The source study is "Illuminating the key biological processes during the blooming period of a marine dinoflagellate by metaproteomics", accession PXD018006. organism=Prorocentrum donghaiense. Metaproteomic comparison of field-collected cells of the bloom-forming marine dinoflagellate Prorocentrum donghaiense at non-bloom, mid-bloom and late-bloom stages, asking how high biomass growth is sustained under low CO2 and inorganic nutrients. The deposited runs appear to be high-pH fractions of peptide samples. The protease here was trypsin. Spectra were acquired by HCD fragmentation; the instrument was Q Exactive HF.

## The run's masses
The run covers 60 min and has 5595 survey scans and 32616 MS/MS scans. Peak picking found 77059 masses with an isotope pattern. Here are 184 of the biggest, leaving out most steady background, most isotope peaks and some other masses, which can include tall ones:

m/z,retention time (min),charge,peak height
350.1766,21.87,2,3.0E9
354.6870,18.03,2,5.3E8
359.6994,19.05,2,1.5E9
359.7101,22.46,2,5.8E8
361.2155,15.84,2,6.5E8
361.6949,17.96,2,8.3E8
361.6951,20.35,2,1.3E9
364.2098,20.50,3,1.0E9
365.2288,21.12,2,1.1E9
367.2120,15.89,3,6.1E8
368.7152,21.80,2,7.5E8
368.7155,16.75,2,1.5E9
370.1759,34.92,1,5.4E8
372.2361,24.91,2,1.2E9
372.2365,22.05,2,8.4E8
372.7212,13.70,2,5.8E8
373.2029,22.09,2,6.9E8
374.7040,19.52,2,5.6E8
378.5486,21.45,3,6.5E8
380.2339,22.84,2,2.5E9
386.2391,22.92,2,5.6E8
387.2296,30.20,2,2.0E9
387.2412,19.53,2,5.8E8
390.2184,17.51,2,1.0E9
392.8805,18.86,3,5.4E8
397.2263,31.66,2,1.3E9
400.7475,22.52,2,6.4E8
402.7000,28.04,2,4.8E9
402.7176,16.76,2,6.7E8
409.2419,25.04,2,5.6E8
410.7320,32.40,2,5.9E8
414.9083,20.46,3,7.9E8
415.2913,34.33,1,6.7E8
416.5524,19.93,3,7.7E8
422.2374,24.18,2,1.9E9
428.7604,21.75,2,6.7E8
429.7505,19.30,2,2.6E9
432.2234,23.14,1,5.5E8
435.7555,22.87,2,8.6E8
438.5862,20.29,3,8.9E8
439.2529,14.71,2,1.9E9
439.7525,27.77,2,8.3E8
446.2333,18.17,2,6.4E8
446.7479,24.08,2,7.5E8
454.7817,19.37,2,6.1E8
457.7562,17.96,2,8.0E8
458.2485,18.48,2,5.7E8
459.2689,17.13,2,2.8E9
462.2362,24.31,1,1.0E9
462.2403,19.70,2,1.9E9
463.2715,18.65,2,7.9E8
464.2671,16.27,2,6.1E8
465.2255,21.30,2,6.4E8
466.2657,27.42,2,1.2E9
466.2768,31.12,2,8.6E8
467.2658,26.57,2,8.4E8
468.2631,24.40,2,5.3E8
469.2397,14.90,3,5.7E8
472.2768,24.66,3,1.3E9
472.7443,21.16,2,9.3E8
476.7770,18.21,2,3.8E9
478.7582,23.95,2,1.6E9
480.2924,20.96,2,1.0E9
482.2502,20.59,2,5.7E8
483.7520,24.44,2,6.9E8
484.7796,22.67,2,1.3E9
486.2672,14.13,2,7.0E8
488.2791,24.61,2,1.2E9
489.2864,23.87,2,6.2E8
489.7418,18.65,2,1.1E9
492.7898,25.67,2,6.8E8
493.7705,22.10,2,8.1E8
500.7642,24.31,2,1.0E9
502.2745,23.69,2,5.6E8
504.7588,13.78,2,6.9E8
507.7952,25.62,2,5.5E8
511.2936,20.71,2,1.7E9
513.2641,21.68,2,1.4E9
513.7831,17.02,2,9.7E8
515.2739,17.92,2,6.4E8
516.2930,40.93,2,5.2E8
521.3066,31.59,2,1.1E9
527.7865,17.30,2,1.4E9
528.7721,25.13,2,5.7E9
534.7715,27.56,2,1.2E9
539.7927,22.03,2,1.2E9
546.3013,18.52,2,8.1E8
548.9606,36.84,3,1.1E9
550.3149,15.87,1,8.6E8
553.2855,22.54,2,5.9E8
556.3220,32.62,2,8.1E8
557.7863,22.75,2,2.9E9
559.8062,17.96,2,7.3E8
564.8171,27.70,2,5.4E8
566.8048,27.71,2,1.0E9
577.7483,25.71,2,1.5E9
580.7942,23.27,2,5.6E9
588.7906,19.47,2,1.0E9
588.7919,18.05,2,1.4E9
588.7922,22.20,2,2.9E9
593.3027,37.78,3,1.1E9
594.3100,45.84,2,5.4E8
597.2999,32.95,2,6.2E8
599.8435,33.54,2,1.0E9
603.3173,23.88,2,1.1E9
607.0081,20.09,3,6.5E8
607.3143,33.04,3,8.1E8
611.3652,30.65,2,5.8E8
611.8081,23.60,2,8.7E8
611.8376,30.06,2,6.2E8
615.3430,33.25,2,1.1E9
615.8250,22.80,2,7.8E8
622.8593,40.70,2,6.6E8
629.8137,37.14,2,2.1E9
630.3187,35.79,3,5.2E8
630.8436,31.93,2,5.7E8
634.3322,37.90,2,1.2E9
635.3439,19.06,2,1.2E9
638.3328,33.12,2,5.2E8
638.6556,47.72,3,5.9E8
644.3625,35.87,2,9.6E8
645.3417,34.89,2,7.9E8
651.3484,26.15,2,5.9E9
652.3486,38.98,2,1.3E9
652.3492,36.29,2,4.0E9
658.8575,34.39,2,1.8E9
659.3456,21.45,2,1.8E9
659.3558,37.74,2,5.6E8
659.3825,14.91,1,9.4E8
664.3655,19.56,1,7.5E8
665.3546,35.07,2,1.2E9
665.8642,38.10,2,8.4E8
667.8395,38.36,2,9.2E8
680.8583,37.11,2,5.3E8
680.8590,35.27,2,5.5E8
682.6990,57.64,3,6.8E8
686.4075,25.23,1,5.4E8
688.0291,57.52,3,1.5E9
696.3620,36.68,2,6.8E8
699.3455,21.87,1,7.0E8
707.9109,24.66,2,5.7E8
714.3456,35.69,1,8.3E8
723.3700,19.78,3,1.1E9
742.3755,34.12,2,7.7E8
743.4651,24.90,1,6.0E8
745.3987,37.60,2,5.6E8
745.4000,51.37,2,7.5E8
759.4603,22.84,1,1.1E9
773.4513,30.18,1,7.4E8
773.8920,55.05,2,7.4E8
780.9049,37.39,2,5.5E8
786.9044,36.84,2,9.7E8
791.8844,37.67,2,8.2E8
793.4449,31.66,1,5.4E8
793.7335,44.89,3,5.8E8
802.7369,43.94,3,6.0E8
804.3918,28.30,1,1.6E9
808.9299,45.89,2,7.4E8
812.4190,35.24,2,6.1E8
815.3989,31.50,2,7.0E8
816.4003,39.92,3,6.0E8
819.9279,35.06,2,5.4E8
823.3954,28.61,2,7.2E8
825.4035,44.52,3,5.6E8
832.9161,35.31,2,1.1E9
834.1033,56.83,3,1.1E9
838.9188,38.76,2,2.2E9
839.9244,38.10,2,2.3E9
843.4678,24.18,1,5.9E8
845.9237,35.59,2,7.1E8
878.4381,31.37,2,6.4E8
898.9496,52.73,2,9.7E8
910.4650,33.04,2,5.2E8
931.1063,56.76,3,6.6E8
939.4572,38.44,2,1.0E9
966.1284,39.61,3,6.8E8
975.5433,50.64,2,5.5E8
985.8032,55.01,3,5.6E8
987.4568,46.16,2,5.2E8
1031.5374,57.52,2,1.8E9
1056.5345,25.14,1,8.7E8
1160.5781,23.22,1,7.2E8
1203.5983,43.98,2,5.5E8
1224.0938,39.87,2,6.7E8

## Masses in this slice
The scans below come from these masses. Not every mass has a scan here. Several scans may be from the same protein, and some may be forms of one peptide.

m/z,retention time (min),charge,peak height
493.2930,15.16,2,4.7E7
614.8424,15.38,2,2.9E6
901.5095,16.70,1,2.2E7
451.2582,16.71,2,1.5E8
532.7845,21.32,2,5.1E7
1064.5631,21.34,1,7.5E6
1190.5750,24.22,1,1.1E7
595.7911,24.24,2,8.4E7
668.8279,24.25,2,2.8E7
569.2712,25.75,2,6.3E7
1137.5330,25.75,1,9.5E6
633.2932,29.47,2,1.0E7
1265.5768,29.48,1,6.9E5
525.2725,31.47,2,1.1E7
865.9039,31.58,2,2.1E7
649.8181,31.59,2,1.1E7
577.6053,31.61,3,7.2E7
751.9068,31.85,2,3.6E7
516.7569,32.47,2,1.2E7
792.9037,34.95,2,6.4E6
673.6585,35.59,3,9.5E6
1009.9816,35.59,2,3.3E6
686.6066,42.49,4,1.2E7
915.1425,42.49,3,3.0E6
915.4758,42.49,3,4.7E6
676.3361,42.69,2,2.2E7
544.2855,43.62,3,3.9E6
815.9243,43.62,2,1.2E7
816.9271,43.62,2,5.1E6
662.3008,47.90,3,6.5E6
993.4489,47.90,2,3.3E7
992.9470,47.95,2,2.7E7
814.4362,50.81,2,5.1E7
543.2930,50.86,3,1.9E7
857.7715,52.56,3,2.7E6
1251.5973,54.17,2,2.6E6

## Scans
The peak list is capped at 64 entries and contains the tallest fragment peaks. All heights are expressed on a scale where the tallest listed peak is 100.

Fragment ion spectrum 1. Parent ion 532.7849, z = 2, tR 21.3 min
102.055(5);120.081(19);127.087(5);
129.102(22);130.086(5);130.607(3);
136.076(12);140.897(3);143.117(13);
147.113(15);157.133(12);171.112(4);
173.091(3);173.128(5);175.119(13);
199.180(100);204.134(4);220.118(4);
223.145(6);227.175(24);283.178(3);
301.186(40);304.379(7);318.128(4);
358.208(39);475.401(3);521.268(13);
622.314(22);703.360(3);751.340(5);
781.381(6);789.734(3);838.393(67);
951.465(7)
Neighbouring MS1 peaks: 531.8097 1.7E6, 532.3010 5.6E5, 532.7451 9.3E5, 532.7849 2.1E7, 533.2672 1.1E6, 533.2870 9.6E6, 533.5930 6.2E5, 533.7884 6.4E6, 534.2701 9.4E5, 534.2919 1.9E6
Annotated peaks:
* 102.055 = imm E
* 129.102 = y1-H2O
* 130.086 = y1-NH3
* 136.076 = imm Y
* 147.113 = y1
* 199.180 = a2
* 204.134 = y2
* 227.175 = b2
* 283.178 = y3-H2O
* 301.186 = y3
* 318.128 = internal SET
* 358.208 = y4
* 521.268 = y5
* 622.314 = y6
* 838.393 = y8
Call: LLSETYGPGK
Confidence: near certain
Other possibilities: none close
From: PSI subunit V (PCOR1329_LOCUS4116, A0ABN9PLS6, Prorocentrum cordatum)

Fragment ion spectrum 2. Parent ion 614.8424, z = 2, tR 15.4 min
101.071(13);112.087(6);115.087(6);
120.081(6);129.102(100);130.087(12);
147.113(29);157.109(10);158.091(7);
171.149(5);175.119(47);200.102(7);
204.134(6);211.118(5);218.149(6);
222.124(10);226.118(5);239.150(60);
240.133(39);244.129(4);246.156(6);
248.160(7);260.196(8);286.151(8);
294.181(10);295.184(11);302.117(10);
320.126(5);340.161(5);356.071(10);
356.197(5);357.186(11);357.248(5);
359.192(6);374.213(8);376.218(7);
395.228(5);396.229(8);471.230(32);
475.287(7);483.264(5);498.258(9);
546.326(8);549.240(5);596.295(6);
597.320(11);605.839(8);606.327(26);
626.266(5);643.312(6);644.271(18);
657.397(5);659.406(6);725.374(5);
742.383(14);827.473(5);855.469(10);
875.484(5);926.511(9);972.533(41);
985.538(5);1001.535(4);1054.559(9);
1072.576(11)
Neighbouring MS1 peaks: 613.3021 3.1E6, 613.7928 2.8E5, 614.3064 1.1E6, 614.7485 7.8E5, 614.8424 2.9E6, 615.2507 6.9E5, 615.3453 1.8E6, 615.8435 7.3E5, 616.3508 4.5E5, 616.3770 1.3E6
Annotated peaks:
* 101.071 = imm Q
* 112.087 = imm R-NH3
* 157.109 = y1-H2O
* 158.091 = y1-NH3
* 175.119 = y1
* 211.118 = b2-NH3
* 286.151 = y2-NH3
* 356.197 = b3
* 357.186 = y3-NH3
* 374.213 = y3
* 605.839 = parent-H2O(2+)
* 606.327 = parent-NH3(2+)
* 643.312 = b6
* 657.397 = y6
* 742.383 = b7
* 827.473 = a8
* 855.469 = b8
* 926.511 = b9
* 1001.535 = y9
* 1054.559 = b10
* 1072.576 = y10
Call: RAQSEAVLAQR
Confidence: near certain
Other possibilities: none close
From: Protein CASP (PCOR1329_LOCUS60026, A0ABN9VTK5, Prorocentrum cordatum)

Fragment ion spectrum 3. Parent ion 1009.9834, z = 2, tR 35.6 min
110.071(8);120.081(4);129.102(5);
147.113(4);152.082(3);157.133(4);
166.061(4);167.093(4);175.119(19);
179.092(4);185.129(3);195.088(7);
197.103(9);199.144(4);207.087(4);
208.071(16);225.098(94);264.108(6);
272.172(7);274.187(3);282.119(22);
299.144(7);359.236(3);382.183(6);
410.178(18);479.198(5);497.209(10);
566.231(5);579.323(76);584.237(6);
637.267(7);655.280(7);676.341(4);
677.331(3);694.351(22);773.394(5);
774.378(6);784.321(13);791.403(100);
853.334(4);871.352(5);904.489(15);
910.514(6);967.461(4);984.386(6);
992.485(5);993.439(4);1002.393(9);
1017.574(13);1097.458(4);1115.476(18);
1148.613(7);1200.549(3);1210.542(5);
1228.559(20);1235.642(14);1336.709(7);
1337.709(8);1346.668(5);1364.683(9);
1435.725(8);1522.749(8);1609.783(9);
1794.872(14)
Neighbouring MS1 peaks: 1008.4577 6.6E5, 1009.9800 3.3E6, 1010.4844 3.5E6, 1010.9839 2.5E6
Annotated peaks:
* 110.071 = imm H
* 157.133 = internal AL-CO
* 167.093 = internal HG-CO
* 175.119 = y1
* 185.129 = internal AL
* 195.088 = internal HG
* 197.103 = a2
* 207.087 = b2-H2O
* 225.098 = b2
* 264.108 = b3-H2O
* 282.119 = b3
* 359.236 = y3
* 382.183 = a4
* 410.178 = b4
* 479.198 = b5-H2O
* 497.209 = b5
* 566.231 = b6-H2O
* 579.323 = y5
* 584.237 = b6
* 637.267 = b7-H2O
* 655.280 = b7
* 694.351 = y6
* 774.378 = y7-NH3
* 784.321 = b8
* 791.403 = y7
* 853.334 = b9-H2O
* 871.352 = b9
* 904.489 = y8
* 984.386 = b10-H2O
* 1002.393 = b10
* 1017.574 = y9
* 1097.458 = b11-H2O
* 1115.476 = b11
* 1148.613 = y10
* 1210.542 = b12-H2O
* 1228.559 = b12
* 1235.642 = y11
* 1346.668 = y12-H2O
* 1364.683 = y12
* 1435.725 = y13
* 1522.749 = y14
* 1609.783 = y15
* 1794.872 = y17
Call: SHGQSSAESMLLPN(+0.98)GYALR
Confidence: near certain
Other possibilities: none close
From: T-complex protein 1 subunit alpha (PCOR1329_LOCUS52851, A0ABN9V0R7, Prorocentrum cordatum)

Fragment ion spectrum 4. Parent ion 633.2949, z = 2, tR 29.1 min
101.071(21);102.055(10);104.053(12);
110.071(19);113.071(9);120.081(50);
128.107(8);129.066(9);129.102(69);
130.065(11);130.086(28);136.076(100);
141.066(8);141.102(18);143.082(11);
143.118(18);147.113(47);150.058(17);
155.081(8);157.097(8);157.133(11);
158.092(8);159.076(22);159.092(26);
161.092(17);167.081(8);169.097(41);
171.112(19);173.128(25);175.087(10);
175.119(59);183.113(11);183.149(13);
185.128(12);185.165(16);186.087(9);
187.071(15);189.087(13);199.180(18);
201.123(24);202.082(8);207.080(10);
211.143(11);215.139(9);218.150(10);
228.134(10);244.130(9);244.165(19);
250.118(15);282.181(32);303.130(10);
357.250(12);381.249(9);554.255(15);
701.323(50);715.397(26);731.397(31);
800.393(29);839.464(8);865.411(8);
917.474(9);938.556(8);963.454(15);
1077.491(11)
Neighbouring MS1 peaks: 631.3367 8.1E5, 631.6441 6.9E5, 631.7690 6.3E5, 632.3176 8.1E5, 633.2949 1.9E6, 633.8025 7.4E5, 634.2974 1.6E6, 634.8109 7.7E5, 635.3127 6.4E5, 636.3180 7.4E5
Annotated peaks:
* 102.055 = imm E
* 120.081 = imm F
* 136.076 = imm Y
* 158.092 = y1-NH3
* 161.092 = a2
* 175.119 = y1
* 189.087 = b2
* 303.130 = b3
* 554.255 = y4
* 701.323 = y5
* 800.393 = y6
* 963.454 = y7
* 1077.491 = y8
Call: TSNYVFSYER
Confidence: near certain
Other possibilities: none close
From: arginine--tRNA ligase (PCOR1329_LOCUS47273, A0ABN9UCA8, Prorocentrum cordatum)

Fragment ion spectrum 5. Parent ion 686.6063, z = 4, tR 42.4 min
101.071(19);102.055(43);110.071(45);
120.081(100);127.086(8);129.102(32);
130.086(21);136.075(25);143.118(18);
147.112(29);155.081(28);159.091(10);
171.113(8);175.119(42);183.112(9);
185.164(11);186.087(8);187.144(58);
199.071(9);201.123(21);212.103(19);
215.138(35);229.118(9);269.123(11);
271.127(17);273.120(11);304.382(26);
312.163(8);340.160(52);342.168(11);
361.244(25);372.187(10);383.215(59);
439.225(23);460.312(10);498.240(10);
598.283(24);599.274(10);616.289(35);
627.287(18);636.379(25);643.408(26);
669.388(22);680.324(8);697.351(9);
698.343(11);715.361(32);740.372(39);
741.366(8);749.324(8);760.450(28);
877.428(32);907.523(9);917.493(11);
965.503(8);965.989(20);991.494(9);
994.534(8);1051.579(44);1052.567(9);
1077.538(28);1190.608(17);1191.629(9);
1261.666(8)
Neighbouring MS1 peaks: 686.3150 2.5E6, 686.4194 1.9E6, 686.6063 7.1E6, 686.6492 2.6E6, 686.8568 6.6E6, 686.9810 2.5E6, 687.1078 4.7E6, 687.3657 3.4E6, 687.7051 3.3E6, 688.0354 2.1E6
Annotated peaks:
* 102.055 = imm E
* 110.071 = imm H
* 175.119 = y1
* 186.087 = internal GGA
* 187.144 = a2
* 212.103 = internal PGG
* 215.138 = b2
* 269.123 = internal PGGG
* 273.120 = internal SNA
* 340.160 = internal PGGGA
* 372.187 = internal SNAV
* 383.215 = y3
* 439.225 = y7(2+)
* 498.240 = y4
* 598.283 = b6-H2O
* 599.274 = b6-NH3
* 616.289 = b6
* 627.287 = y5
* 697.351 = b7-H2O
* 698.343 = b7-NH3
* 715.361 = b7
* 740.372 = y6
* 877.428 = y7
* 965.503 = y19(2+)
* 1077.538 = y9
* 1190.608 = y10
* 1191.629 = y24-H2O(2+)
* 1261.666 = y11
Call: TLESNAVVPGGGAVETALSLHLEDHAR
Confidence: near certain
Other possibilities: none close
From: T-complex protein 1 subunit alpha (PCOR1329_LOCUS52851, A0ABN9V0R7, Prorocentrum cordatum)

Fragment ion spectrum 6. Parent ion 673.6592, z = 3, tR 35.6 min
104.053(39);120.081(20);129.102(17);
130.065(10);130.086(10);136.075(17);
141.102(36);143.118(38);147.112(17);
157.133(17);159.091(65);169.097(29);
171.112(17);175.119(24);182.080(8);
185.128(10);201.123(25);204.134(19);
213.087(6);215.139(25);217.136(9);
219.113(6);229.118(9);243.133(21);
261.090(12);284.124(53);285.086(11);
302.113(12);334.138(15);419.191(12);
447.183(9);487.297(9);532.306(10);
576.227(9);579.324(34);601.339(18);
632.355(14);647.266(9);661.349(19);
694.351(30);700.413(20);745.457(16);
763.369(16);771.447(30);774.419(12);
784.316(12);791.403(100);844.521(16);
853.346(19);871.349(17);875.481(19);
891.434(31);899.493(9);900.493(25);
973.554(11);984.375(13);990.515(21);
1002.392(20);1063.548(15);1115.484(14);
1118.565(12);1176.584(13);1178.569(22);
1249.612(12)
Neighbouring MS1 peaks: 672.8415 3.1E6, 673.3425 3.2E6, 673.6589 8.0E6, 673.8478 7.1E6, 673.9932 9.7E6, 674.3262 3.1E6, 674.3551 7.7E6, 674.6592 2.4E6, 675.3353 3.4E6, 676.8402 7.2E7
Same neutral mass as scan 3, in a different charge state and at about the same time. The peaks in common include that scan's b8, b9, b10, b11, y1, y5, y6 and y7.
Annotated peaks:
* 104.053 = imm M
* 136.075 = imm Y
* 175.119 = y1
* 579.324 = y5
* 694.351 = y6
* 784.316 = b8
* 791.403 = y7
* 853.346 = b9-H2O
* 871.349 = b9
* 984.375 = b10-H2O
* 1002.392 = b10
* 1115.484 = b11
Call: SHGQSSAESMLLPN(+0.98)GYALR
Confidence: very likely
Other possibilities: none close
From: T-complex protein 1 subunit alpha (PCOR1329_LOCUS52851, A0ABN9V0R7, Prorocentrum cordatum)

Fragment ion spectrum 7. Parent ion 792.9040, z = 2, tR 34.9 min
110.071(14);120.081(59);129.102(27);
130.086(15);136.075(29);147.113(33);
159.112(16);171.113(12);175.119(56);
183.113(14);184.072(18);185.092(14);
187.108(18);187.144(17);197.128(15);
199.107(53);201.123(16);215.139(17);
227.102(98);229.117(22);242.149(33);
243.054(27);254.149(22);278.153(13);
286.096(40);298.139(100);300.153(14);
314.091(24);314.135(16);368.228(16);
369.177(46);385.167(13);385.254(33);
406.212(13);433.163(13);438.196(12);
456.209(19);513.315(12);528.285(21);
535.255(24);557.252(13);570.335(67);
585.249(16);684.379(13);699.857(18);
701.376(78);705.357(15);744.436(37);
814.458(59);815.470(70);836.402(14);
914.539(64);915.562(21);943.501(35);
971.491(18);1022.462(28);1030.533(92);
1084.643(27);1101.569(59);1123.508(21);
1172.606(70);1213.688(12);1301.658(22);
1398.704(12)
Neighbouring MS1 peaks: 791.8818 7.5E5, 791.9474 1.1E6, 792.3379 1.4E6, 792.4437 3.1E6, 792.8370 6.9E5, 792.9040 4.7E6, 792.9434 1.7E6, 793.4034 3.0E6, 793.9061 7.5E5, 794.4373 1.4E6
Annotated peaks:
* 159.112 = a2
* 175.119 = y1
* 187.108 = b2
* 298.139 = internal PEA
* 314.135 = internal SPE
* 368.228 = y3-NH3
* 369.177 = internal PEAA
* 385.254 = y3
* 513.315 = y5
* 570.335 = y6
* 699.857 = y14(2+)
* 1030.533 = y10
* 1101.569 = y11
* 1172.606 = y12
* 1301.658 = y13
* 1398.704 = y14
Call: VSPEAAGE(+14.02)IM(+15.99)GGAPIR
Confidence: very likely
Other possibilities: none close
From: K Homology domain-containing protein (PCOR1329_LOCUS14599, A0ABN9QZS3, Prorocentrum cordatum)

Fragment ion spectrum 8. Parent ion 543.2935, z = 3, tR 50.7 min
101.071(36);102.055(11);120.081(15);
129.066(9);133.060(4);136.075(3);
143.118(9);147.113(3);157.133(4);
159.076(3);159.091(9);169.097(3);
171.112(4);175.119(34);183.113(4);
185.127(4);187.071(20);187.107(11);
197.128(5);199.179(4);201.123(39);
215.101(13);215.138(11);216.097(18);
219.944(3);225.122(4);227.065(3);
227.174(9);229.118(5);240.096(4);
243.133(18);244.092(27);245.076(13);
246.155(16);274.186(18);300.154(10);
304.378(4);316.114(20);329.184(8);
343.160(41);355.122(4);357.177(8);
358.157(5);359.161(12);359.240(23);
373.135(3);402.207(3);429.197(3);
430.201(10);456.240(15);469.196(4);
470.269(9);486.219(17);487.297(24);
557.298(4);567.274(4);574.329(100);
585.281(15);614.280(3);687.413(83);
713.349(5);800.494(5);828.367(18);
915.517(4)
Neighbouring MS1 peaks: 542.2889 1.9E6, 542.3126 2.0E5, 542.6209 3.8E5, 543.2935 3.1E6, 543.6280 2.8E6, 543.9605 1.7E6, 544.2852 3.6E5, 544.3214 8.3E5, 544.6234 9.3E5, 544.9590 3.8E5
Annotated peaks:
* 101.071 = imm Q
* 102.055 = imm E
* 157.133 = internal IA-CO
* 175.119 = y1
* 183.113 = internal LS-H2O
* 185.127 = internal IA
* 187.107 = a2
* 199.179 = internal IL-CO
* 201.123 = internal LS
* 215.101 = b2
* 215.138 = internal LE-CO
* 216.097 = internal SQ
* 225.122 = internal LE-H2O
* 227.174 = internal IL
* 229.118 = internal DI
* 243.133 = internal LE
* 244.092 = internal DQ
* 246.155 = y2
* 343.160 = b3
* 355.122 = internal EQD-H2O
* 357.177 = internal DQL
* 359.240 = y3
* 373.135 = internal EQD
* 456.240 = b4
* 470.269 = y4-NH3
* 486.219 = internal DQLE
* 487.297 = y4
* 557.298 = y5-NH3
* 567.274 = b5-H2O
* 574.329 = y5
* 585.281 = b5
* 687.413 = y6
* 713.349 = b6
* 800.494 = y7
* 828.367 = b7
* 915.517 = y8
Call: VDQLEQDILSQIAR
Confidence: near certain
Other possibilities: none close
From: T-complex protein 1 subunit alpha (PCOR1329_LOCUS52851, A0ABN9V0R7, Prorocentrum cordatum)

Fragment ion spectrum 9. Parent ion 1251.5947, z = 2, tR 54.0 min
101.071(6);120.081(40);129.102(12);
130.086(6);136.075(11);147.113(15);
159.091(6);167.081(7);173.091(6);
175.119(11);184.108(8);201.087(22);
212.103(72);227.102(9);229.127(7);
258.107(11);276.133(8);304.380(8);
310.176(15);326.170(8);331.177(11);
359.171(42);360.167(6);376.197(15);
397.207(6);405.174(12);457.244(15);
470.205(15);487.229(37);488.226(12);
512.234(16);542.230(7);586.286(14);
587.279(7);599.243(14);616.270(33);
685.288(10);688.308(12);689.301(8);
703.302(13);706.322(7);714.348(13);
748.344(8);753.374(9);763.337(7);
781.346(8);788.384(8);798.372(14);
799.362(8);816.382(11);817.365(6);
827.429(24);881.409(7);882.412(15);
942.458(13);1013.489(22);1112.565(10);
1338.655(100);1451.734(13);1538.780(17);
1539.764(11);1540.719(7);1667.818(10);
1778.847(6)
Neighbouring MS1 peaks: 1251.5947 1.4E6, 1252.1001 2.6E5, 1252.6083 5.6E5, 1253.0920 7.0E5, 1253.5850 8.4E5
Annotated peaks:
* 101.071 = imm Q
* 120.081 = imm F
* 129.102 = y1-H2O
* 130.086 = y1-NH3
* 136.075 = imm Y
* 147.113 = y1
* 173.091 = a2
* 184.108 = internal PN-CO
* 201.087 = b2
* 212.103 = internal PN
* 227.102 = internal PE
* 258.107 = internal QE
* 276.133 = internal FQ
* 310.176 = y2
* 326.170 = internal PEV
* 359.171 = internal FPN
* 397.207 = internal PEVA
* 405.174 = internal FQE
* 457.244 = y3
* 487.229 = internal PNFQ
* 512.234 = internal PEVAD
* 542.230 = b5-NH3
* 586.286 = y4
* 616.270 = internal PNFQE
* 688.308 = b6-H2O
* 689.301 = b6-NH3
* 703.302 = internal PNFQES
* 706.322 = b6
* 714.348 = y5
* 827.429 = y6
* 942.458 = y7
* 1013.489 = y8
* 1112.565 = y9
* 1338.655 = y11
* 1451.734 = y12
* 1538.780 = y13
* 1667.818 = y14
* 1778.847 = y15-NH3
Call: EAFPNFQESLPEVADLQEFYK as its M+1 isotope
Confidence: very likely
Other possibilities: EAFPNFQ(+0.98)ESLPEVADLQEFYK (long shot)
Either deamidation, or the instrument picked a heavier isotope.
From: arginine--tRNA ligase (PCOR1329_LOCUS47273, A0ABN9UCA8, Prorocentrum cordatum)

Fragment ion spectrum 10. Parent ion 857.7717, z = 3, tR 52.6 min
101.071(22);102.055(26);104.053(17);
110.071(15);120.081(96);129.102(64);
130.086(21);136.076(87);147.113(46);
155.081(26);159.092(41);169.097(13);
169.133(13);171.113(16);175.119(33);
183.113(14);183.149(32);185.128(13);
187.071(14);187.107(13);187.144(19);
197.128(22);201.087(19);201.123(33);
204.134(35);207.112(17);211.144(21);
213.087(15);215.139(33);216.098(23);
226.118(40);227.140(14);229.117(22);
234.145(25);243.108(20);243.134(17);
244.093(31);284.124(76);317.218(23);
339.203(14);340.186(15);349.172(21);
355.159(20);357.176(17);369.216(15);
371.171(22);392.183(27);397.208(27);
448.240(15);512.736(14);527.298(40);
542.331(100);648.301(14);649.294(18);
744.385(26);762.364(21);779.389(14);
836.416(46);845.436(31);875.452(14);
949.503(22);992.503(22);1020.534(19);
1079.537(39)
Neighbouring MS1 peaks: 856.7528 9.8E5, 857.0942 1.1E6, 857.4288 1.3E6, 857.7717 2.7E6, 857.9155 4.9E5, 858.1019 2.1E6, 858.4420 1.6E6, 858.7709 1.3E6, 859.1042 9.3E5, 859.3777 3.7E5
Annotated peaks:
* 101.071 = imm Q
* 102.055 = imm E
* 104.053 = imm M
* 129.102 = y1-H2O
* 130.086 = y1-NH3
* 147.113 = y1
* 226.118 = b4-NH3(2+)
* 234.145 = y2
* 243.108 = b2
* 349.172 = y3
* 448.240 = y4
* 512.736 = b9(2+)
* 762.364 = y7-NH3
* 779.389 = y7
* 836.416 = y8
* 949.503 = y9
* 1020.534 = y10
Call: NQKPSDPQELAETLALGSLMVDSK
Confidence: very likely
Other possibilities: none close
From: Ribosomal RNA methyltransferase SPB1-like C-terminal domain-containing protein (PCOR1329_LOCUS48928, A0ABN9UIT6, Prorocentrum cordatum)

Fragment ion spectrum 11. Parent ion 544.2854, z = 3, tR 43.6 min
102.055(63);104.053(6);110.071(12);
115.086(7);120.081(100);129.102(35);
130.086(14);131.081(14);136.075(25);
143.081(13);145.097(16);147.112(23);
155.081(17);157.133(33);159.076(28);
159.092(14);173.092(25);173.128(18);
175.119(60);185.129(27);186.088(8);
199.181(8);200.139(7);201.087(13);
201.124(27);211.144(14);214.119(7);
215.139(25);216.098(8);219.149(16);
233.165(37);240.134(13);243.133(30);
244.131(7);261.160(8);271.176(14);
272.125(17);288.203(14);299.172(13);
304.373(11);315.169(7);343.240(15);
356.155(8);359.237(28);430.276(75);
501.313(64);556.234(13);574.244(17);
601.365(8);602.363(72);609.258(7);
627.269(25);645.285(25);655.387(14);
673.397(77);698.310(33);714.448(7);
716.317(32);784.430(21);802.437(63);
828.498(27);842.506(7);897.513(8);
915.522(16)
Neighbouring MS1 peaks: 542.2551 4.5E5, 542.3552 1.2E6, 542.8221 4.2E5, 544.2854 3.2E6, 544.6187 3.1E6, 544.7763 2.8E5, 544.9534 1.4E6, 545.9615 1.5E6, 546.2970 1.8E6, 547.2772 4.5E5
Annotated peaks:
* 102.055 = imm E
* 115.086 = internal AA-CO
* 131.081 = a2
* 143.081 = internal AA
* 145.097 = internal AT-CO
* 155.081 = internal AT-H2O
* 157.133 = internal AL-CO
* 159.076 = b2
* 173.092 = internal AT
* 175.119 = y1
* 185.129 = internal AL
* 201.087 = internal AE
* 214.119 = internal AAA
* 215.139 = internal LE-CO
* 216.098 = b3
* 243.133 = internal LE
* 271.176 = y2-NH3
* 272.125 = internal AEA
* 288.203 = y2
* 356.155 = b5-H2O
* 359.237 = y3
* 430.276 = y4
* 501.313 = y5
* 556.234 = b7-H2O
* 574.244 = b7
* 602.363 = y6
* 627.269 = b8-H2O
* 645.285 = b8
* 655.387 = y7-H2O
* 673.397 = y7
* 698.310 = b9-H2O
* 716.317 = b9
* 784.430 = y8-H2O
* 802.437 = y8
* 897.513 = y9-H2O
* 915.522 = y9
Call: TGGSAEAAALEATAAALR
Confidence: near certain
Other possibilities: none close
From: Uncharacterized protein (PCOR1329_LOCUS84150, A0ABN9YEC2, Prorocentrum cordatum)

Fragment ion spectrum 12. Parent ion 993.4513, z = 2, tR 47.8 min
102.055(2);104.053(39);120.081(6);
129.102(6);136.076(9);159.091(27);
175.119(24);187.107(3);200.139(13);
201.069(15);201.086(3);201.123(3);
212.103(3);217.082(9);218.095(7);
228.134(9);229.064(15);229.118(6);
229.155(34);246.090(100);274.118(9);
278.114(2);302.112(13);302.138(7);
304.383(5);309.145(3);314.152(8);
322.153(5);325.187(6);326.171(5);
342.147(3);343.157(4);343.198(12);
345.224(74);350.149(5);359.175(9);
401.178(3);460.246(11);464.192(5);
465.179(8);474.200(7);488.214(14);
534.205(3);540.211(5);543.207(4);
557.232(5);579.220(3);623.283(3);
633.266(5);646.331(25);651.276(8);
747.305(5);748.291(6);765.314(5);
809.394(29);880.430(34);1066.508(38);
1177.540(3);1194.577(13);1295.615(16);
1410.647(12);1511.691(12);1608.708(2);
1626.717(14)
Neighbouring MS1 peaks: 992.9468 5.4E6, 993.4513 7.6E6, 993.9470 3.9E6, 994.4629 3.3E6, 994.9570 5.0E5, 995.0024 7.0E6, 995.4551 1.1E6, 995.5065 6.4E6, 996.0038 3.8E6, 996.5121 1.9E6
Annotated peaks:
* 104.053 = imm M
* 136.076 = imm Y
* 159.091 = imm W
* 175.119 = y1
* 200.139 = internal NI-CO
* 201.123 = internal ID-CO
* 217.082 = internal DT
* 218.095 = a2
* 228.134 = internal NI
* 229.064 = b2-NH3
* 229.118 = internal ID
* 246.090 = b2
* 274.118 = internal WD-CO
* 302.112 = internal WD
* 322.153 = internal YW-CO
* 342.147 = b3-NH3
* 345.224 = y3
* 350.149 = internal YW
* 359.175 = b3
* 460.246 = y4
* 465.179 = internal YWD
* 474.200 = b4
* 557.232 = b5-H2O
* 646.331 = y5
* 809.394 = y6
* 880.430 = y7
* 1066.508 = y8
* 1177.540 = y9-NH3
* 1194.577 = y9
* 1295.615 = y10
* 1410.647 = y11
* 1511.691 = y12
* 1608.708 = y13-H2O
* 1626.717 = y13
Call: MNIDTDTQWAYWDGIR as its M+1 isotope
Confidence: near certain
Other possibilities: none close
From: fructose-bisphosphate aldolase (PCOR1329_LOCUS16674, A0ABN9R3E2, Prorocentrum cordatum)

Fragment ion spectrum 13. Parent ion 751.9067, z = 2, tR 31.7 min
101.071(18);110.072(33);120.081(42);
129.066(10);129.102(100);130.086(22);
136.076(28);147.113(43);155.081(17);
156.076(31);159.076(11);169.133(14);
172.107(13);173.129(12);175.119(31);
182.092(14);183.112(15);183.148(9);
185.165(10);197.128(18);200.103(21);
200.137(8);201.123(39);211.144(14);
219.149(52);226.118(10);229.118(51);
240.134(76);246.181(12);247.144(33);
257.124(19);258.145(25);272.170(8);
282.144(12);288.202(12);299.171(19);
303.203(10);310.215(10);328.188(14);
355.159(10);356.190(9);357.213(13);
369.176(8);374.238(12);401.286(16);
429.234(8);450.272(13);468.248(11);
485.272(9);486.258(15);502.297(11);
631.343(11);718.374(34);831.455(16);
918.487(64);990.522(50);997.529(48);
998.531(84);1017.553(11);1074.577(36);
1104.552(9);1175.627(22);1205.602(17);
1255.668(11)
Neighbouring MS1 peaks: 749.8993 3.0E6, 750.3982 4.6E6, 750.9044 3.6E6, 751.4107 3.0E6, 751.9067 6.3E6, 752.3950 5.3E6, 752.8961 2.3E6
Annotated peaks:
* 101.071 = imm Q
* 129.102 = y1-H2O
* 130.086 = y1-NH3
* 147.113 = y1
* 201.123 = a2
* 229.118 = b2
* 240.134 = internal VTG-H2O
* 246.181 = y2
* 258.145 = internal VTG
* 328.188 = b3
* 356.190 = internal QQV
* 357.213 = y3-NH3
* 374.238 = y3
* 429.234 = b4
* 468.248 = b5-H2O
* 485.272 = y4-NH3
* 486.258 = b5
* 502.297 = y4
* 631.343 = y5
* 718.374 = y6
* 831.455 = y7
* 918.487 = y8
* 1017.553 = y9
* 1074.577 = y10
* 1175.627 = y11
Call: LDVTGVSLSEQQVK
Confidence: near certain
Other possibilities: none close
From: Cyclopropane-fatty-acyl-phospholipid synthase (PCOR1329_LOCUS31655, A0ABN9SQZ3, Prorocentrum cordatum)

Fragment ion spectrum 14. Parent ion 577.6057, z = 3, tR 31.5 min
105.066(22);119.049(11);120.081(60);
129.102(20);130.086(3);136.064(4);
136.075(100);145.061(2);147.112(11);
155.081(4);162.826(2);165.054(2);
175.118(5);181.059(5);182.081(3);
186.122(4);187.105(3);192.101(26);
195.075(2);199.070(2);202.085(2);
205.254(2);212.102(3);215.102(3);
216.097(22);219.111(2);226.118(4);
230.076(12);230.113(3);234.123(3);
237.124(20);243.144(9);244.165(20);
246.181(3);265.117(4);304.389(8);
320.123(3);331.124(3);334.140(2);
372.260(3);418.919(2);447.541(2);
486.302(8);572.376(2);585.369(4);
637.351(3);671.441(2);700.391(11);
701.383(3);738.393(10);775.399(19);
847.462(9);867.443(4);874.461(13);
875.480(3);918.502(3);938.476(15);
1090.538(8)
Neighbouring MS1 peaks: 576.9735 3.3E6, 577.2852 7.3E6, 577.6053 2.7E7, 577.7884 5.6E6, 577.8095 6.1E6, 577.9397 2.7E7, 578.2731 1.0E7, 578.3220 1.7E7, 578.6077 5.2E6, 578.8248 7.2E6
Annotated peaks:
* 120.081 = imm F
* 129.102 = y1-H2O
* 130.086 = y1-NH3
* 136.075 = imm Y
* 147.112 = y1
* 187.105 = internal DV-CO
* 215.102 = internal DV
* 219.111 = internal AF
* 230.076 = internal DN
* 237.124 = a2
* 243.144 = internal NK
* 244.165 = y2
* 265.117 = b2
* 320.123 = internal FGD
* 331.124 = internal TDN
* 334.140 = internal DAF
* 372.260 = y3
* 486.302 = y4
* 585.369 = y5
* 700.391 = y6
* 847.462 = y7
* 918.502 = y8
* 1090.538 = y10
Call: YTDNFGDAFDVNKPK
Confidence: near certain
Other possibilities: none close
From: Uncharacterized protein (PCOR1329_LOCUS34904, A0ABN9T2F6, Prorocentrum cordatum)

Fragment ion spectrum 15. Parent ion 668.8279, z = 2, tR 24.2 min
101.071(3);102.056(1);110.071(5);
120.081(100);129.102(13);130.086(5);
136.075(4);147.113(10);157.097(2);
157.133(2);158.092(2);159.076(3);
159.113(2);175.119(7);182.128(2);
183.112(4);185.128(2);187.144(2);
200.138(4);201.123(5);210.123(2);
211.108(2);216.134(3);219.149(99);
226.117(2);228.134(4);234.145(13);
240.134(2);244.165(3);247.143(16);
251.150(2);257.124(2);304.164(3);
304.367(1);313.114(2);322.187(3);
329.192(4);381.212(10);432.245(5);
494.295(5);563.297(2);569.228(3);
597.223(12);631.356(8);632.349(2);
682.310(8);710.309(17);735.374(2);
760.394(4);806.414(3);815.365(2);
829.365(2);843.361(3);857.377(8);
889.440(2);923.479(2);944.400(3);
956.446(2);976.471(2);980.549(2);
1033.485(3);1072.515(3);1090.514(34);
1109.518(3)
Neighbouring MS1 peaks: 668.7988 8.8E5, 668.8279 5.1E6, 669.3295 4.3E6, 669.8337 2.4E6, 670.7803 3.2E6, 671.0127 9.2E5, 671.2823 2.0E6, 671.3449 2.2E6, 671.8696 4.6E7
Annotated peaks: no assignments
Call: no confident match

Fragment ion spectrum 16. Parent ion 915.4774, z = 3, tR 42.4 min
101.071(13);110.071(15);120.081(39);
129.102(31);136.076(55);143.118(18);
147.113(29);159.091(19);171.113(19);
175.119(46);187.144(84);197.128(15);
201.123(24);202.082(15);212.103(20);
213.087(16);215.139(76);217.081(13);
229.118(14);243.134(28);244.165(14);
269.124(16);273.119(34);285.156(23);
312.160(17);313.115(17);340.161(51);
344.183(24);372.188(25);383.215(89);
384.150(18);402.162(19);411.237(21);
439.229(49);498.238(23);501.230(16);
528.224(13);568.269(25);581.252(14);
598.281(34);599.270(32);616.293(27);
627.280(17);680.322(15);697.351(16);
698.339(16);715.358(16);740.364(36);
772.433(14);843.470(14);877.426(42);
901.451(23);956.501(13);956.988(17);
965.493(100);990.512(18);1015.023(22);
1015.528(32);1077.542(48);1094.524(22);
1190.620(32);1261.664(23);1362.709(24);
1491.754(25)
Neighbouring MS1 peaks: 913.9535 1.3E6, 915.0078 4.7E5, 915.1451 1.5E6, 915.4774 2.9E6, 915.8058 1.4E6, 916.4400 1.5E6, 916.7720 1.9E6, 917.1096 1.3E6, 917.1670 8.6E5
Annotated peaks:
* 110.071 = imm H
* 143.118 = internal AV-CO
* 171.113 = internal AV
* 175.119 = y1
* 187.144 = a2
* 197.128 = b2-H2O
* 201.123 = internal LS
* 202.082 = internal SN
* 212.103 = internal PGG
* 215.139 = b2
* 217.081 = internal ES
* 229.118 = internal VE
* 243.134 = internal LE
* 269.124 = internal PGGG
* 273.119 = internal SNA
* 285.156 = internal NAV
* 340.161 = internal PGGGA
* 344.183 = b3
* 372.188 = internal SNAV
* 383.215 = y3
* 402.162 = internal ESNA
* 439.229 = internal PGGGAV
* 498.238 = y4
* 528.224 = b5-NH3
* 598.281 = b6-H2O
* 599.270 = b6-NH3
* 616.293 = b6
* 627.280 = y5
* 697.351 = b7-H2O
* 698.339 = b7-NH3
* 715.358 = b7
* 740.364 = y6
* 877.426 = y7
* 965.493 = y19(2+)
* 990.512 = y8
* 1015.023 = y20(2+)
* 1015.528 = y20(2+) M+1
* 1077.542 = y9
* 1190.620 = y10
* 1261.664 = y11
* 1362.709 = y12
* 1491.754 = y13
Call: TLESNAVVPGGGAVETALSLHLEDHAR as its M+1 isotope
Confidence: near certain
Other possibilities: none close
From: T-complex protein 1 subunit alpha (PCOR1329_LOCUS52851, A0ABN9V0R7, Prorocentrum cordatum)

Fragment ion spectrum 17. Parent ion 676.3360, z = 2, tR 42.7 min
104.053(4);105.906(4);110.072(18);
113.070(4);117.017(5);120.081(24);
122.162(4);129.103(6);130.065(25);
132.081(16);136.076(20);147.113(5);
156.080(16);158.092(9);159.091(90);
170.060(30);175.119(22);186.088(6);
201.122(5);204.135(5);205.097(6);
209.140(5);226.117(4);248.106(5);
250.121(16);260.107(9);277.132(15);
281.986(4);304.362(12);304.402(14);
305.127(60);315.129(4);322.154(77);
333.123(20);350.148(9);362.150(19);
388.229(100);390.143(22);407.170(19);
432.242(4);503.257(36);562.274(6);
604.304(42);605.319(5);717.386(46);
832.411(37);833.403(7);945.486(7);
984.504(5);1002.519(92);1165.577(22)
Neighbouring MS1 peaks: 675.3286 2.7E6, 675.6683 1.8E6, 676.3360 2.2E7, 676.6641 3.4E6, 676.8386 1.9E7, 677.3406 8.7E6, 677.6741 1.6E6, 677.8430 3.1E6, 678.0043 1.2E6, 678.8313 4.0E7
Annotated peaks:
* 136.076 = imm Y
* 158.092 = y1-NH3
* 159.091 = imm W
* 175.119 = y1
* 322.154 = a2
* 350.148 = b2
* 388.229 = y4
* 407.170 = b3
* 503.257 = y5
* 604.304 = y6
* 717.386 = y7
* 832.411 = y8
* 945.486 = y9
* 984.504 = y10-H2O
* 1002.519 = y10
* 1165.577 = y11
Call: WYGLDLTN(+0.98)GGVR
Confidence: near certain
Other possibilities: none close
From: T-complex protein 1 subunit alpha (PCOR1329_LOCUS52851, A0ABN9V0R7, Prorocentrum cordatum)

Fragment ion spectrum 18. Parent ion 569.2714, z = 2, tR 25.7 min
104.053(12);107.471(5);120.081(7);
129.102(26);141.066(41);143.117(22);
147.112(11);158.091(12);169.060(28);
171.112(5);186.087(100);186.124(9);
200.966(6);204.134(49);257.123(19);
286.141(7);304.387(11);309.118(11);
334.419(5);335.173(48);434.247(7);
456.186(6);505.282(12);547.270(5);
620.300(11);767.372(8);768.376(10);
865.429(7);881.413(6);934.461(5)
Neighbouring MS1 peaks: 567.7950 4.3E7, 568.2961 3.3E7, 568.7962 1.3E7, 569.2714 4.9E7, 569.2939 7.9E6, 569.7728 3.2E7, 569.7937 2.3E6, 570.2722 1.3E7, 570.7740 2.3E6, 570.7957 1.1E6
Annotated peaks:
* 104.053 = imm M
* 120.081 = imm F
* 129.102 = y1-H2O
* 143.117 = internal AV-CO
* 147.112 = y1
* 158.091 = a2
* 169.060 = b2-NH3
* 171.112 = internal AV
* 186.087 = b2
* 186.124 = y2-H2O
* 204.134 = y2
* 257.123 = b3
* 286.141 = internal DAV
* 335.173 = y3
* 434.247 = y4
* 505.282 = y5
* 620.300 = y6
* 767.372 = y7
* 881.413 = y8
Call: ANANFDAVMGK
Confidence: near certain
Other possibilities: none close
From: fructose-bisphosphate aldolase (PCOR1329_LOCUS12033, A0ABN9QKV9, Prorocentrum cordatum)

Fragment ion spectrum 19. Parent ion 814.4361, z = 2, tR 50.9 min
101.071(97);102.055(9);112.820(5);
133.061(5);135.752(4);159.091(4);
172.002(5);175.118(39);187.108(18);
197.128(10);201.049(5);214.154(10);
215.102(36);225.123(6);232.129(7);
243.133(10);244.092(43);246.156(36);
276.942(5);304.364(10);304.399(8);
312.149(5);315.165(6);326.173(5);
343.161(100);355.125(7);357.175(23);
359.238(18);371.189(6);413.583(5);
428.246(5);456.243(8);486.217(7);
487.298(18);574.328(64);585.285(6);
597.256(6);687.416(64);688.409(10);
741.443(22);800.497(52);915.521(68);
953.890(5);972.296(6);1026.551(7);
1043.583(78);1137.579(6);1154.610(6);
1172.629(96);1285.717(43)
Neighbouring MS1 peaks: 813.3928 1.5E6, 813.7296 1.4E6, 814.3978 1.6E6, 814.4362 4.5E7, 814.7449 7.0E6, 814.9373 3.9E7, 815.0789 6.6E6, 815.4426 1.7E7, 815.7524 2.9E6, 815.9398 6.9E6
Same neutral mass as scan 8, in a different charge state and at about the same time. Recurring here: that scan's y1, y2, y3, y4, y5, y6, y7 and y8.
Annotated peaks:
* 101.071 = imm Q
* 102.055 = imm E
* 175.118 = y1
* 187.108 = a2
* 215.102 = b2
* 225.123 = internal LE-H2O
* 243.133 = internal LE
* 244.092 = internal DQ
* 246.156 = y2
* 315.165 = a3
* 343.161 = b3
* 357.175 = internal DQL
* 359.238 = y3
* 371.189 = internal QLE
* 428.246 = a4
* 456.243 = b4
* 486.217 = internal DQLE
* 487.298 = y4
* 574.328 = y5
* 585.285 = b5
* 687.416 = y6
* 800.497 = y7
* 915.521 = y8
* 1026.551 = y9-NH3
* 1043.583 = y9
* 1154.610 = y10-H2O
* 1172.629 = y10
* 1285.717 = y11
Call: VDQLEQDILSQIAR
Confidence: near certain
Other possibilities: none close
From: T-complex protein 1 subunit alpha (PCOR1329_LOCUS52851, A0ABN9V0R7, Prorocentrum cordatum)

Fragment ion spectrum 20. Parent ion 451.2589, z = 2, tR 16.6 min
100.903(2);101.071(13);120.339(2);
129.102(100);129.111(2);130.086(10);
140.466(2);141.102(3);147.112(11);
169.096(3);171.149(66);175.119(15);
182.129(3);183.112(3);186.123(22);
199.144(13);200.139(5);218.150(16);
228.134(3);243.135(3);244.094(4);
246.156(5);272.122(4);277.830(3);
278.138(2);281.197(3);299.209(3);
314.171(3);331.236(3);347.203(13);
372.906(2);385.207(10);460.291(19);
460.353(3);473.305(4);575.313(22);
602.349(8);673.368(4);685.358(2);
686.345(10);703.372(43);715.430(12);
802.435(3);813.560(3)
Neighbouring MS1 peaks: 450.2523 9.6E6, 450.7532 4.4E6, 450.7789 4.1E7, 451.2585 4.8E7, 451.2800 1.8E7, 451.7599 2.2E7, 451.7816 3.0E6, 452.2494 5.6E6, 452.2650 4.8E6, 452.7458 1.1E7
Annotated peaks:
* 101.071 = imm Q
* 171.149 = a2
* 175.119 = y1
* 199.144 = b2
* 200.139 = internal VQ-CO
* 228.134 = internal VQ
* 244.094 = internal QD
* 246.156 = y2
* 299.209 = a3
* 347.203 = y3
* 460.291 = y4
* 575.313 = y5
* 685.358 = y6-H2O
* 686.345 = y6-NH3
* 703.372 = y6
* 802.435 = y7
Call: VVQDITAR
Confidence: near certain
Other possibilities: none close
From: K Homology domain-containing protein (PCOR1329_LOCUS14599, A0ABN9QZS3, Prorocentrum cordatum)
Looks chimeric with: GKLEAAIAK (2+), giving y1 147.112, b2 186.123, y2 218.150, y3 331.236, y5 473.305, y6 602.349, y7 715.430

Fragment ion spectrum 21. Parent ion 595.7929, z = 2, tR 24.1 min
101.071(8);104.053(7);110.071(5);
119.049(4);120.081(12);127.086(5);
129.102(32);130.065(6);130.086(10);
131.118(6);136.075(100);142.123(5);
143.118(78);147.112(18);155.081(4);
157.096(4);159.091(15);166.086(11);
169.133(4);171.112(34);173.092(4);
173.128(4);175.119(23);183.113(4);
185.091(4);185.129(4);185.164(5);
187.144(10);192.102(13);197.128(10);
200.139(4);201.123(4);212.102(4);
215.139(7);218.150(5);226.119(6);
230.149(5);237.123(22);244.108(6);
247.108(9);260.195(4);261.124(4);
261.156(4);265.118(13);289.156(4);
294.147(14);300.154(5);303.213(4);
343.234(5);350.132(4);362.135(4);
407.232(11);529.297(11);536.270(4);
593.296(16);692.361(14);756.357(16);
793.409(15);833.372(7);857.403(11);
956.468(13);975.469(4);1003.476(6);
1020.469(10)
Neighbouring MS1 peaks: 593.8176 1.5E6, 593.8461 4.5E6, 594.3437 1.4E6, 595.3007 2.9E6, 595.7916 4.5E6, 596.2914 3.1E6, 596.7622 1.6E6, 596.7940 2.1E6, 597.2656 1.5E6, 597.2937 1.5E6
Annotated peaks:
* 104.053 = imm M
* 129.102 = y1-H2O
* 130.086 = y1-NH3
* 136.075 = imm Y
* 143.118 = a2
* 147.112 = y1
* 171.112 = b2
* 230.149 = y2-CH4SO
* 237.123 = internal YT-CO
* 247.108 = internal YT-H2O
* 261.124 = internal LM(+15.99)
* 265.118 = internal YT
* 294.147 = y2
* 300.154 = internal GEL
* 343.234 = y3-CH4SO
* 350.132 = internal YGE
* 407.232 = y3
* 529.297 = y5-CH4SO
* 536.270 = y4
* 593.296 = y5
* 692.361 = y6-CH4SO
* 756.357 = y6
* 793.409 = y7-CH4SO
* 857.403 = y7
* 956.468 = y8-CH4SO
* 1020.469 = y8
Call: AVYTYGELM(+15.99)K
Confidence: near certain
Other possibilities: none close
From: Uncharacterized protein (PCOR1329_LOCUS59062, A0ABN9VM63, Prorocentrum cordatum)

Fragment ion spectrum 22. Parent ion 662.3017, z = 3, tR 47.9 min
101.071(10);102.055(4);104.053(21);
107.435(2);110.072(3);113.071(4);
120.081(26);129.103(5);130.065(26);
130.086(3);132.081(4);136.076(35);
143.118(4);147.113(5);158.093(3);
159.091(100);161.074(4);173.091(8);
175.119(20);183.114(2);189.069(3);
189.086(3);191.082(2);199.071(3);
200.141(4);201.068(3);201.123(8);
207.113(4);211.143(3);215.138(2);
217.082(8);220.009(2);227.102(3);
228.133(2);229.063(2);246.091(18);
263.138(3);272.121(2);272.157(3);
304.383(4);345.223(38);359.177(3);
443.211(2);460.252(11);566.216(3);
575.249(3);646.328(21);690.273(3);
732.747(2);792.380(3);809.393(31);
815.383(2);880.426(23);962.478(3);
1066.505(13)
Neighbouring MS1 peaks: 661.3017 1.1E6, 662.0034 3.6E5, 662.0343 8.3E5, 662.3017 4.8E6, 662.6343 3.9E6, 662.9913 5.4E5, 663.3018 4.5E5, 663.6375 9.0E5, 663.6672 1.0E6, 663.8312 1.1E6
Annotated peaks:
* 101.071 = imm Q
* 104.053 = imm M
* 136.076 = imm Y
* 158.093 = y1-NH3
* 159.091 = imm W
* 175.119 = y1
* 189.086 = internal DT-CO
* 199.071 = internal DT-H2O
* 200.141 = internal NI-CO
* 217.082 = internal DT
* 228.133 = internal NI
* 229.063 = b2-NH3
* 246.091 = b2
* 345.223 = y3
* 359.177 = b3
* 460.252 = y4
* 575.249 = b5
* 646.328 = y5
* 690.273 = b6
* 792.380 = y6-NH3
* 809.393 = y6
* 880.426 = y7
* 1066.505 = y8
Call: MNIDTDTQWAYWDGIR
Confidence: near certain
Other possibilities: none close
From: fructose-bisphosphate aldolase (PCOR1329_LOCUS16674, A0ABN9R3E2, Prorocentrum cordatum)

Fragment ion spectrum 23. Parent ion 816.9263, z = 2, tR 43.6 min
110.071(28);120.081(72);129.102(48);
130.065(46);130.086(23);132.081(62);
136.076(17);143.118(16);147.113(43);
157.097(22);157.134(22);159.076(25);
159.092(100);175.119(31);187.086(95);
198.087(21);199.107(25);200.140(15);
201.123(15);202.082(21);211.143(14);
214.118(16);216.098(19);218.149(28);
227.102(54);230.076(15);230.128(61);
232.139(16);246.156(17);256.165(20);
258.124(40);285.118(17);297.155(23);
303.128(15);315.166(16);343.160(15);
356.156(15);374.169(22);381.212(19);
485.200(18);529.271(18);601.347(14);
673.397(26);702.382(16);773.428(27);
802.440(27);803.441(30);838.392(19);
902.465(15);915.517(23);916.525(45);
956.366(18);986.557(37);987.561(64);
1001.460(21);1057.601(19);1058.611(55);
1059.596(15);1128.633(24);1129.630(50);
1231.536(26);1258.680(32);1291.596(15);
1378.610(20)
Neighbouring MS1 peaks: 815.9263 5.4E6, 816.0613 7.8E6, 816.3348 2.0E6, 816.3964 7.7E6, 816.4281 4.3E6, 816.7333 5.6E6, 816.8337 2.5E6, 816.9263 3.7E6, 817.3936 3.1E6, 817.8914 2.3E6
Annotated peaks:
* 159.076 = b2
* 175.119 = y1
* 198.087 = b3-H2O
* 216.098 = b3
* 285.118 = b4-H2O
* 303.128 = b4
* 356.156 = b5-H2O
* 374.169 = b5
* 485.200 = b6-H2O
* 673.397 = y7
* 802.440 = y8
* 803.441 = y8 M+1
* 915.517 = y9
* 916.525 = y9 M+1
* 986.557 = y10
* 987.561 = y10 M+1
* 1057.601 = y11
* 1058.611 = y11 M+1
* 1128.633 = y12
* 1129.630 = y12 M+1
Call: TGGSAEAAALEATAAALR as its M+2 isotope
Confidence: near certain
Other possibilities: none close
From: Uncharacterized protein (PCOR1329_LOCUS84150, A0ABN9YEC2, Prorocentrum cordatum)

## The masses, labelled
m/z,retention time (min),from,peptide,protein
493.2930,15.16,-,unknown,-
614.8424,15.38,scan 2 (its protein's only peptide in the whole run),RAQSEAVLAQR,Protein CASP (A0ABN9VTK5) (rests on one peptide)
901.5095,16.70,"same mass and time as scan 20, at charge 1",VVQDITAR,K Homology domain-containing protein (A0ABN9QZS3)
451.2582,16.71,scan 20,VVQDITAR,K Homology domain-containing protein (A0ABN9QZS3)
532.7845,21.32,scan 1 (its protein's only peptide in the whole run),LLSETYGPGK,PSI subunit V (A0ABN9PLS6) (rests on one peptide)
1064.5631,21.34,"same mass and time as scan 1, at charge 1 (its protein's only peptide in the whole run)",LLSETYGPGK,PSI subunit V (A0ABN9PLS6) (rests on one peptide)
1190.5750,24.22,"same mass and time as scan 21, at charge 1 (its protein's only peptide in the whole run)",AVYTYGELM(+15.99)K,Uncharacterized protein (A0ABN9VM63) (rests on one peptide)
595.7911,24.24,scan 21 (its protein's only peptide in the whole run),AVYTYGELM(+15.99)K,Uncharacterized protein (A0ABN9VM63) (rests on one peptide)
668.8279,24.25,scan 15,unknown,-
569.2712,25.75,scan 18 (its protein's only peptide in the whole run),ANANFDAVMGK,fructose-bisphosphate aldolase (A0ABN9QKV9) (rests on one peptide)
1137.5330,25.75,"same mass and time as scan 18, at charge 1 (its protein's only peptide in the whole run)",ANANFDAVMGK,fructose-bisphosphate aldolase (A0ABN9QKV9) (rests on one peptide)
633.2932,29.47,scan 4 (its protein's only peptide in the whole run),TSNYVFSYER,arginine--tRNA ligase (A0ABN9UCA8) (rests on one peptide)
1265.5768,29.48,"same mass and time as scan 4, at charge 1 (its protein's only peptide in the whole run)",TSNYVFSYER,arginine--tRNA ligase (A0ABN9UCA8) (rests on one peptide)
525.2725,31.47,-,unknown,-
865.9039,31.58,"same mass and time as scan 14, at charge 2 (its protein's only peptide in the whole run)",YTDNFGDAFDVNKPK,Uncharacterized protein (A0ABN9T2F6) (rests on one peptide)
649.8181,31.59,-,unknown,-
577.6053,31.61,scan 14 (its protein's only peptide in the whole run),YTDNFGDAFDVNKPK,Uncharacterized protein (A0ABN9T2F6) (rests on one peptide)
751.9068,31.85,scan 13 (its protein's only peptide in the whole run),LDVTGVSLSEQQVK,Cyclopropane-fatty-acyl-phospholipid synthase (A0ABN9SQZ3) (rests on one peptide)
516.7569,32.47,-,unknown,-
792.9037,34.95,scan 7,VSPEAAGE(+14.02)IM(+15.99)GGAPIR,K Homology domain-containing protein (A0ABN9QZS3)
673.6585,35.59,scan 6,SHGQSSAESMLLPN(+0.98)GYALR,T-complex protein 1 subunit alpha (A0ABN9V0R7)
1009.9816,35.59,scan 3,SHGQSSAESMLLPN(+0.98)GYALR,T-complex protein 1 subunit alpha (A0ABN9V0R7)
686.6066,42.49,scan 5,TLESNAVVPGGGAVETALSLHLEDHAR,T-complex protein 1 subunit alpha (A0ABN9V0R7)
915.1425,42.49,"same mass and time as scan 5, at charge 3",TLESNAVVPGGGAVETALSLHLEDHAR,T-complex protein 1 subunit alpha (A0ABN9V0R7)
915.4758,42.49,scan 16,TLESNAVVPGGGAVETALSLHLEDHAR as its M+1 isotope,T-complex protein 1 subunit alpha (A0ABN9V0R7)
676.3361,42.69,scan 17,WYGLDLTN(+0.98)GGVR,T-complex protein 1 subunit alpha (A0ABN9V0R7)
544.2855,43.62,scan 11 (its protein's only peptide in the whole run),TGGSAEAAALEATAAALR,Uncharacterized protein (A0ABN9YEC2) (rests on one peptide)
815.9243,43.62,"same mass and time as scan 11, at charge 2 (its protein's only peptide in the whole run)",TGGSAEAAALEATAAALR,Uncharacterized protein (A0ABN9YEC2) (rests on one peptide)
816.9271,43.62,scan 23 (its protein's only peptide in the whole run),TGGSAEAAALEATAAALR as its M+2 isotope,Uncharacterized protein (A0ABN9YEC2) (rests on one peptide)
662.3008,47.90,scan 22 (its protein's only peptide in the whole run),MNIDTDTQWAYWDGIR,fructose-bisphosphate aldolase (A0ABN9R3E2) (rests on one peptide)
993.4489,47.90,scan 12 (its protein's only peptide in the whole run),MNIDTDTQWAYWDGIR as its M+1 isotope,fructose-bisphosphate aldolase (A0ABN9R3E2) (rests on one peptide)
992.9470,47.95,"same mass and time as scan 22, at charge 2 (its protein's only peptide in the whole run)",MNIDTDTQWAYWDGIR,fructose-bisphosphate aldolase (A0ABN9R3E2) (rests on one peptide)
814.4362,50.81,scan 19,VDQLEQDILSQIAR,T-complex protein 1 subunit alpha (A0ABN9V0R7)
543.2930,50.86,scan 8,VDQLEQDILSQIAR,T-complex protein 1 subunit alpha (A0ABN9V0R7)
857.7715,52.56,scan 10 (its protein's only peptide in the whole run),NQKPSDPQELAETLALGSLMVDSK,Ribosomal RNA methyltransferase SPB1-like C-terminal domain-containing protein (A0ABN9UIT6) (rests on one peptide)
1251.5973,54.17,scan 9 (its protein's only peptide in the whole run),EAFPNFQESLPEVADLQEFYK as its M+1 isotope,arginine--tRNA ligase (A0ABN9UCA8) (rests on one peptide)

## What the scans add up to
- Scans 3, 5, 6, 8, 16, 17 and 19: 4 peptides of T-complex protein 1 subunit alpha (PCOR1329_LOCUS52851, A0ABN9V0R7, Prorocentrum cordatum). These scans cover residues 141-154, 202-220, 405-431 and 491-502 of its 547 residues.
- Scans 4 and 9: 2 peptides of arginine--tRNA ligase (PCOR1329_LOCUS47273, A0ABN9UCA8, Prorocentrum cordatum). These scans cover residues 182-202 and 450-459 of its 588 residues.
- Scans 7 and 20: 2 peptides of K Homology domain-containing protein (PCOR1329_LOCUS14599, A0ABN9QZS3, Prorocentrum cordatum). These scans cover residues 638-645 and 687-702 of its 813 residues.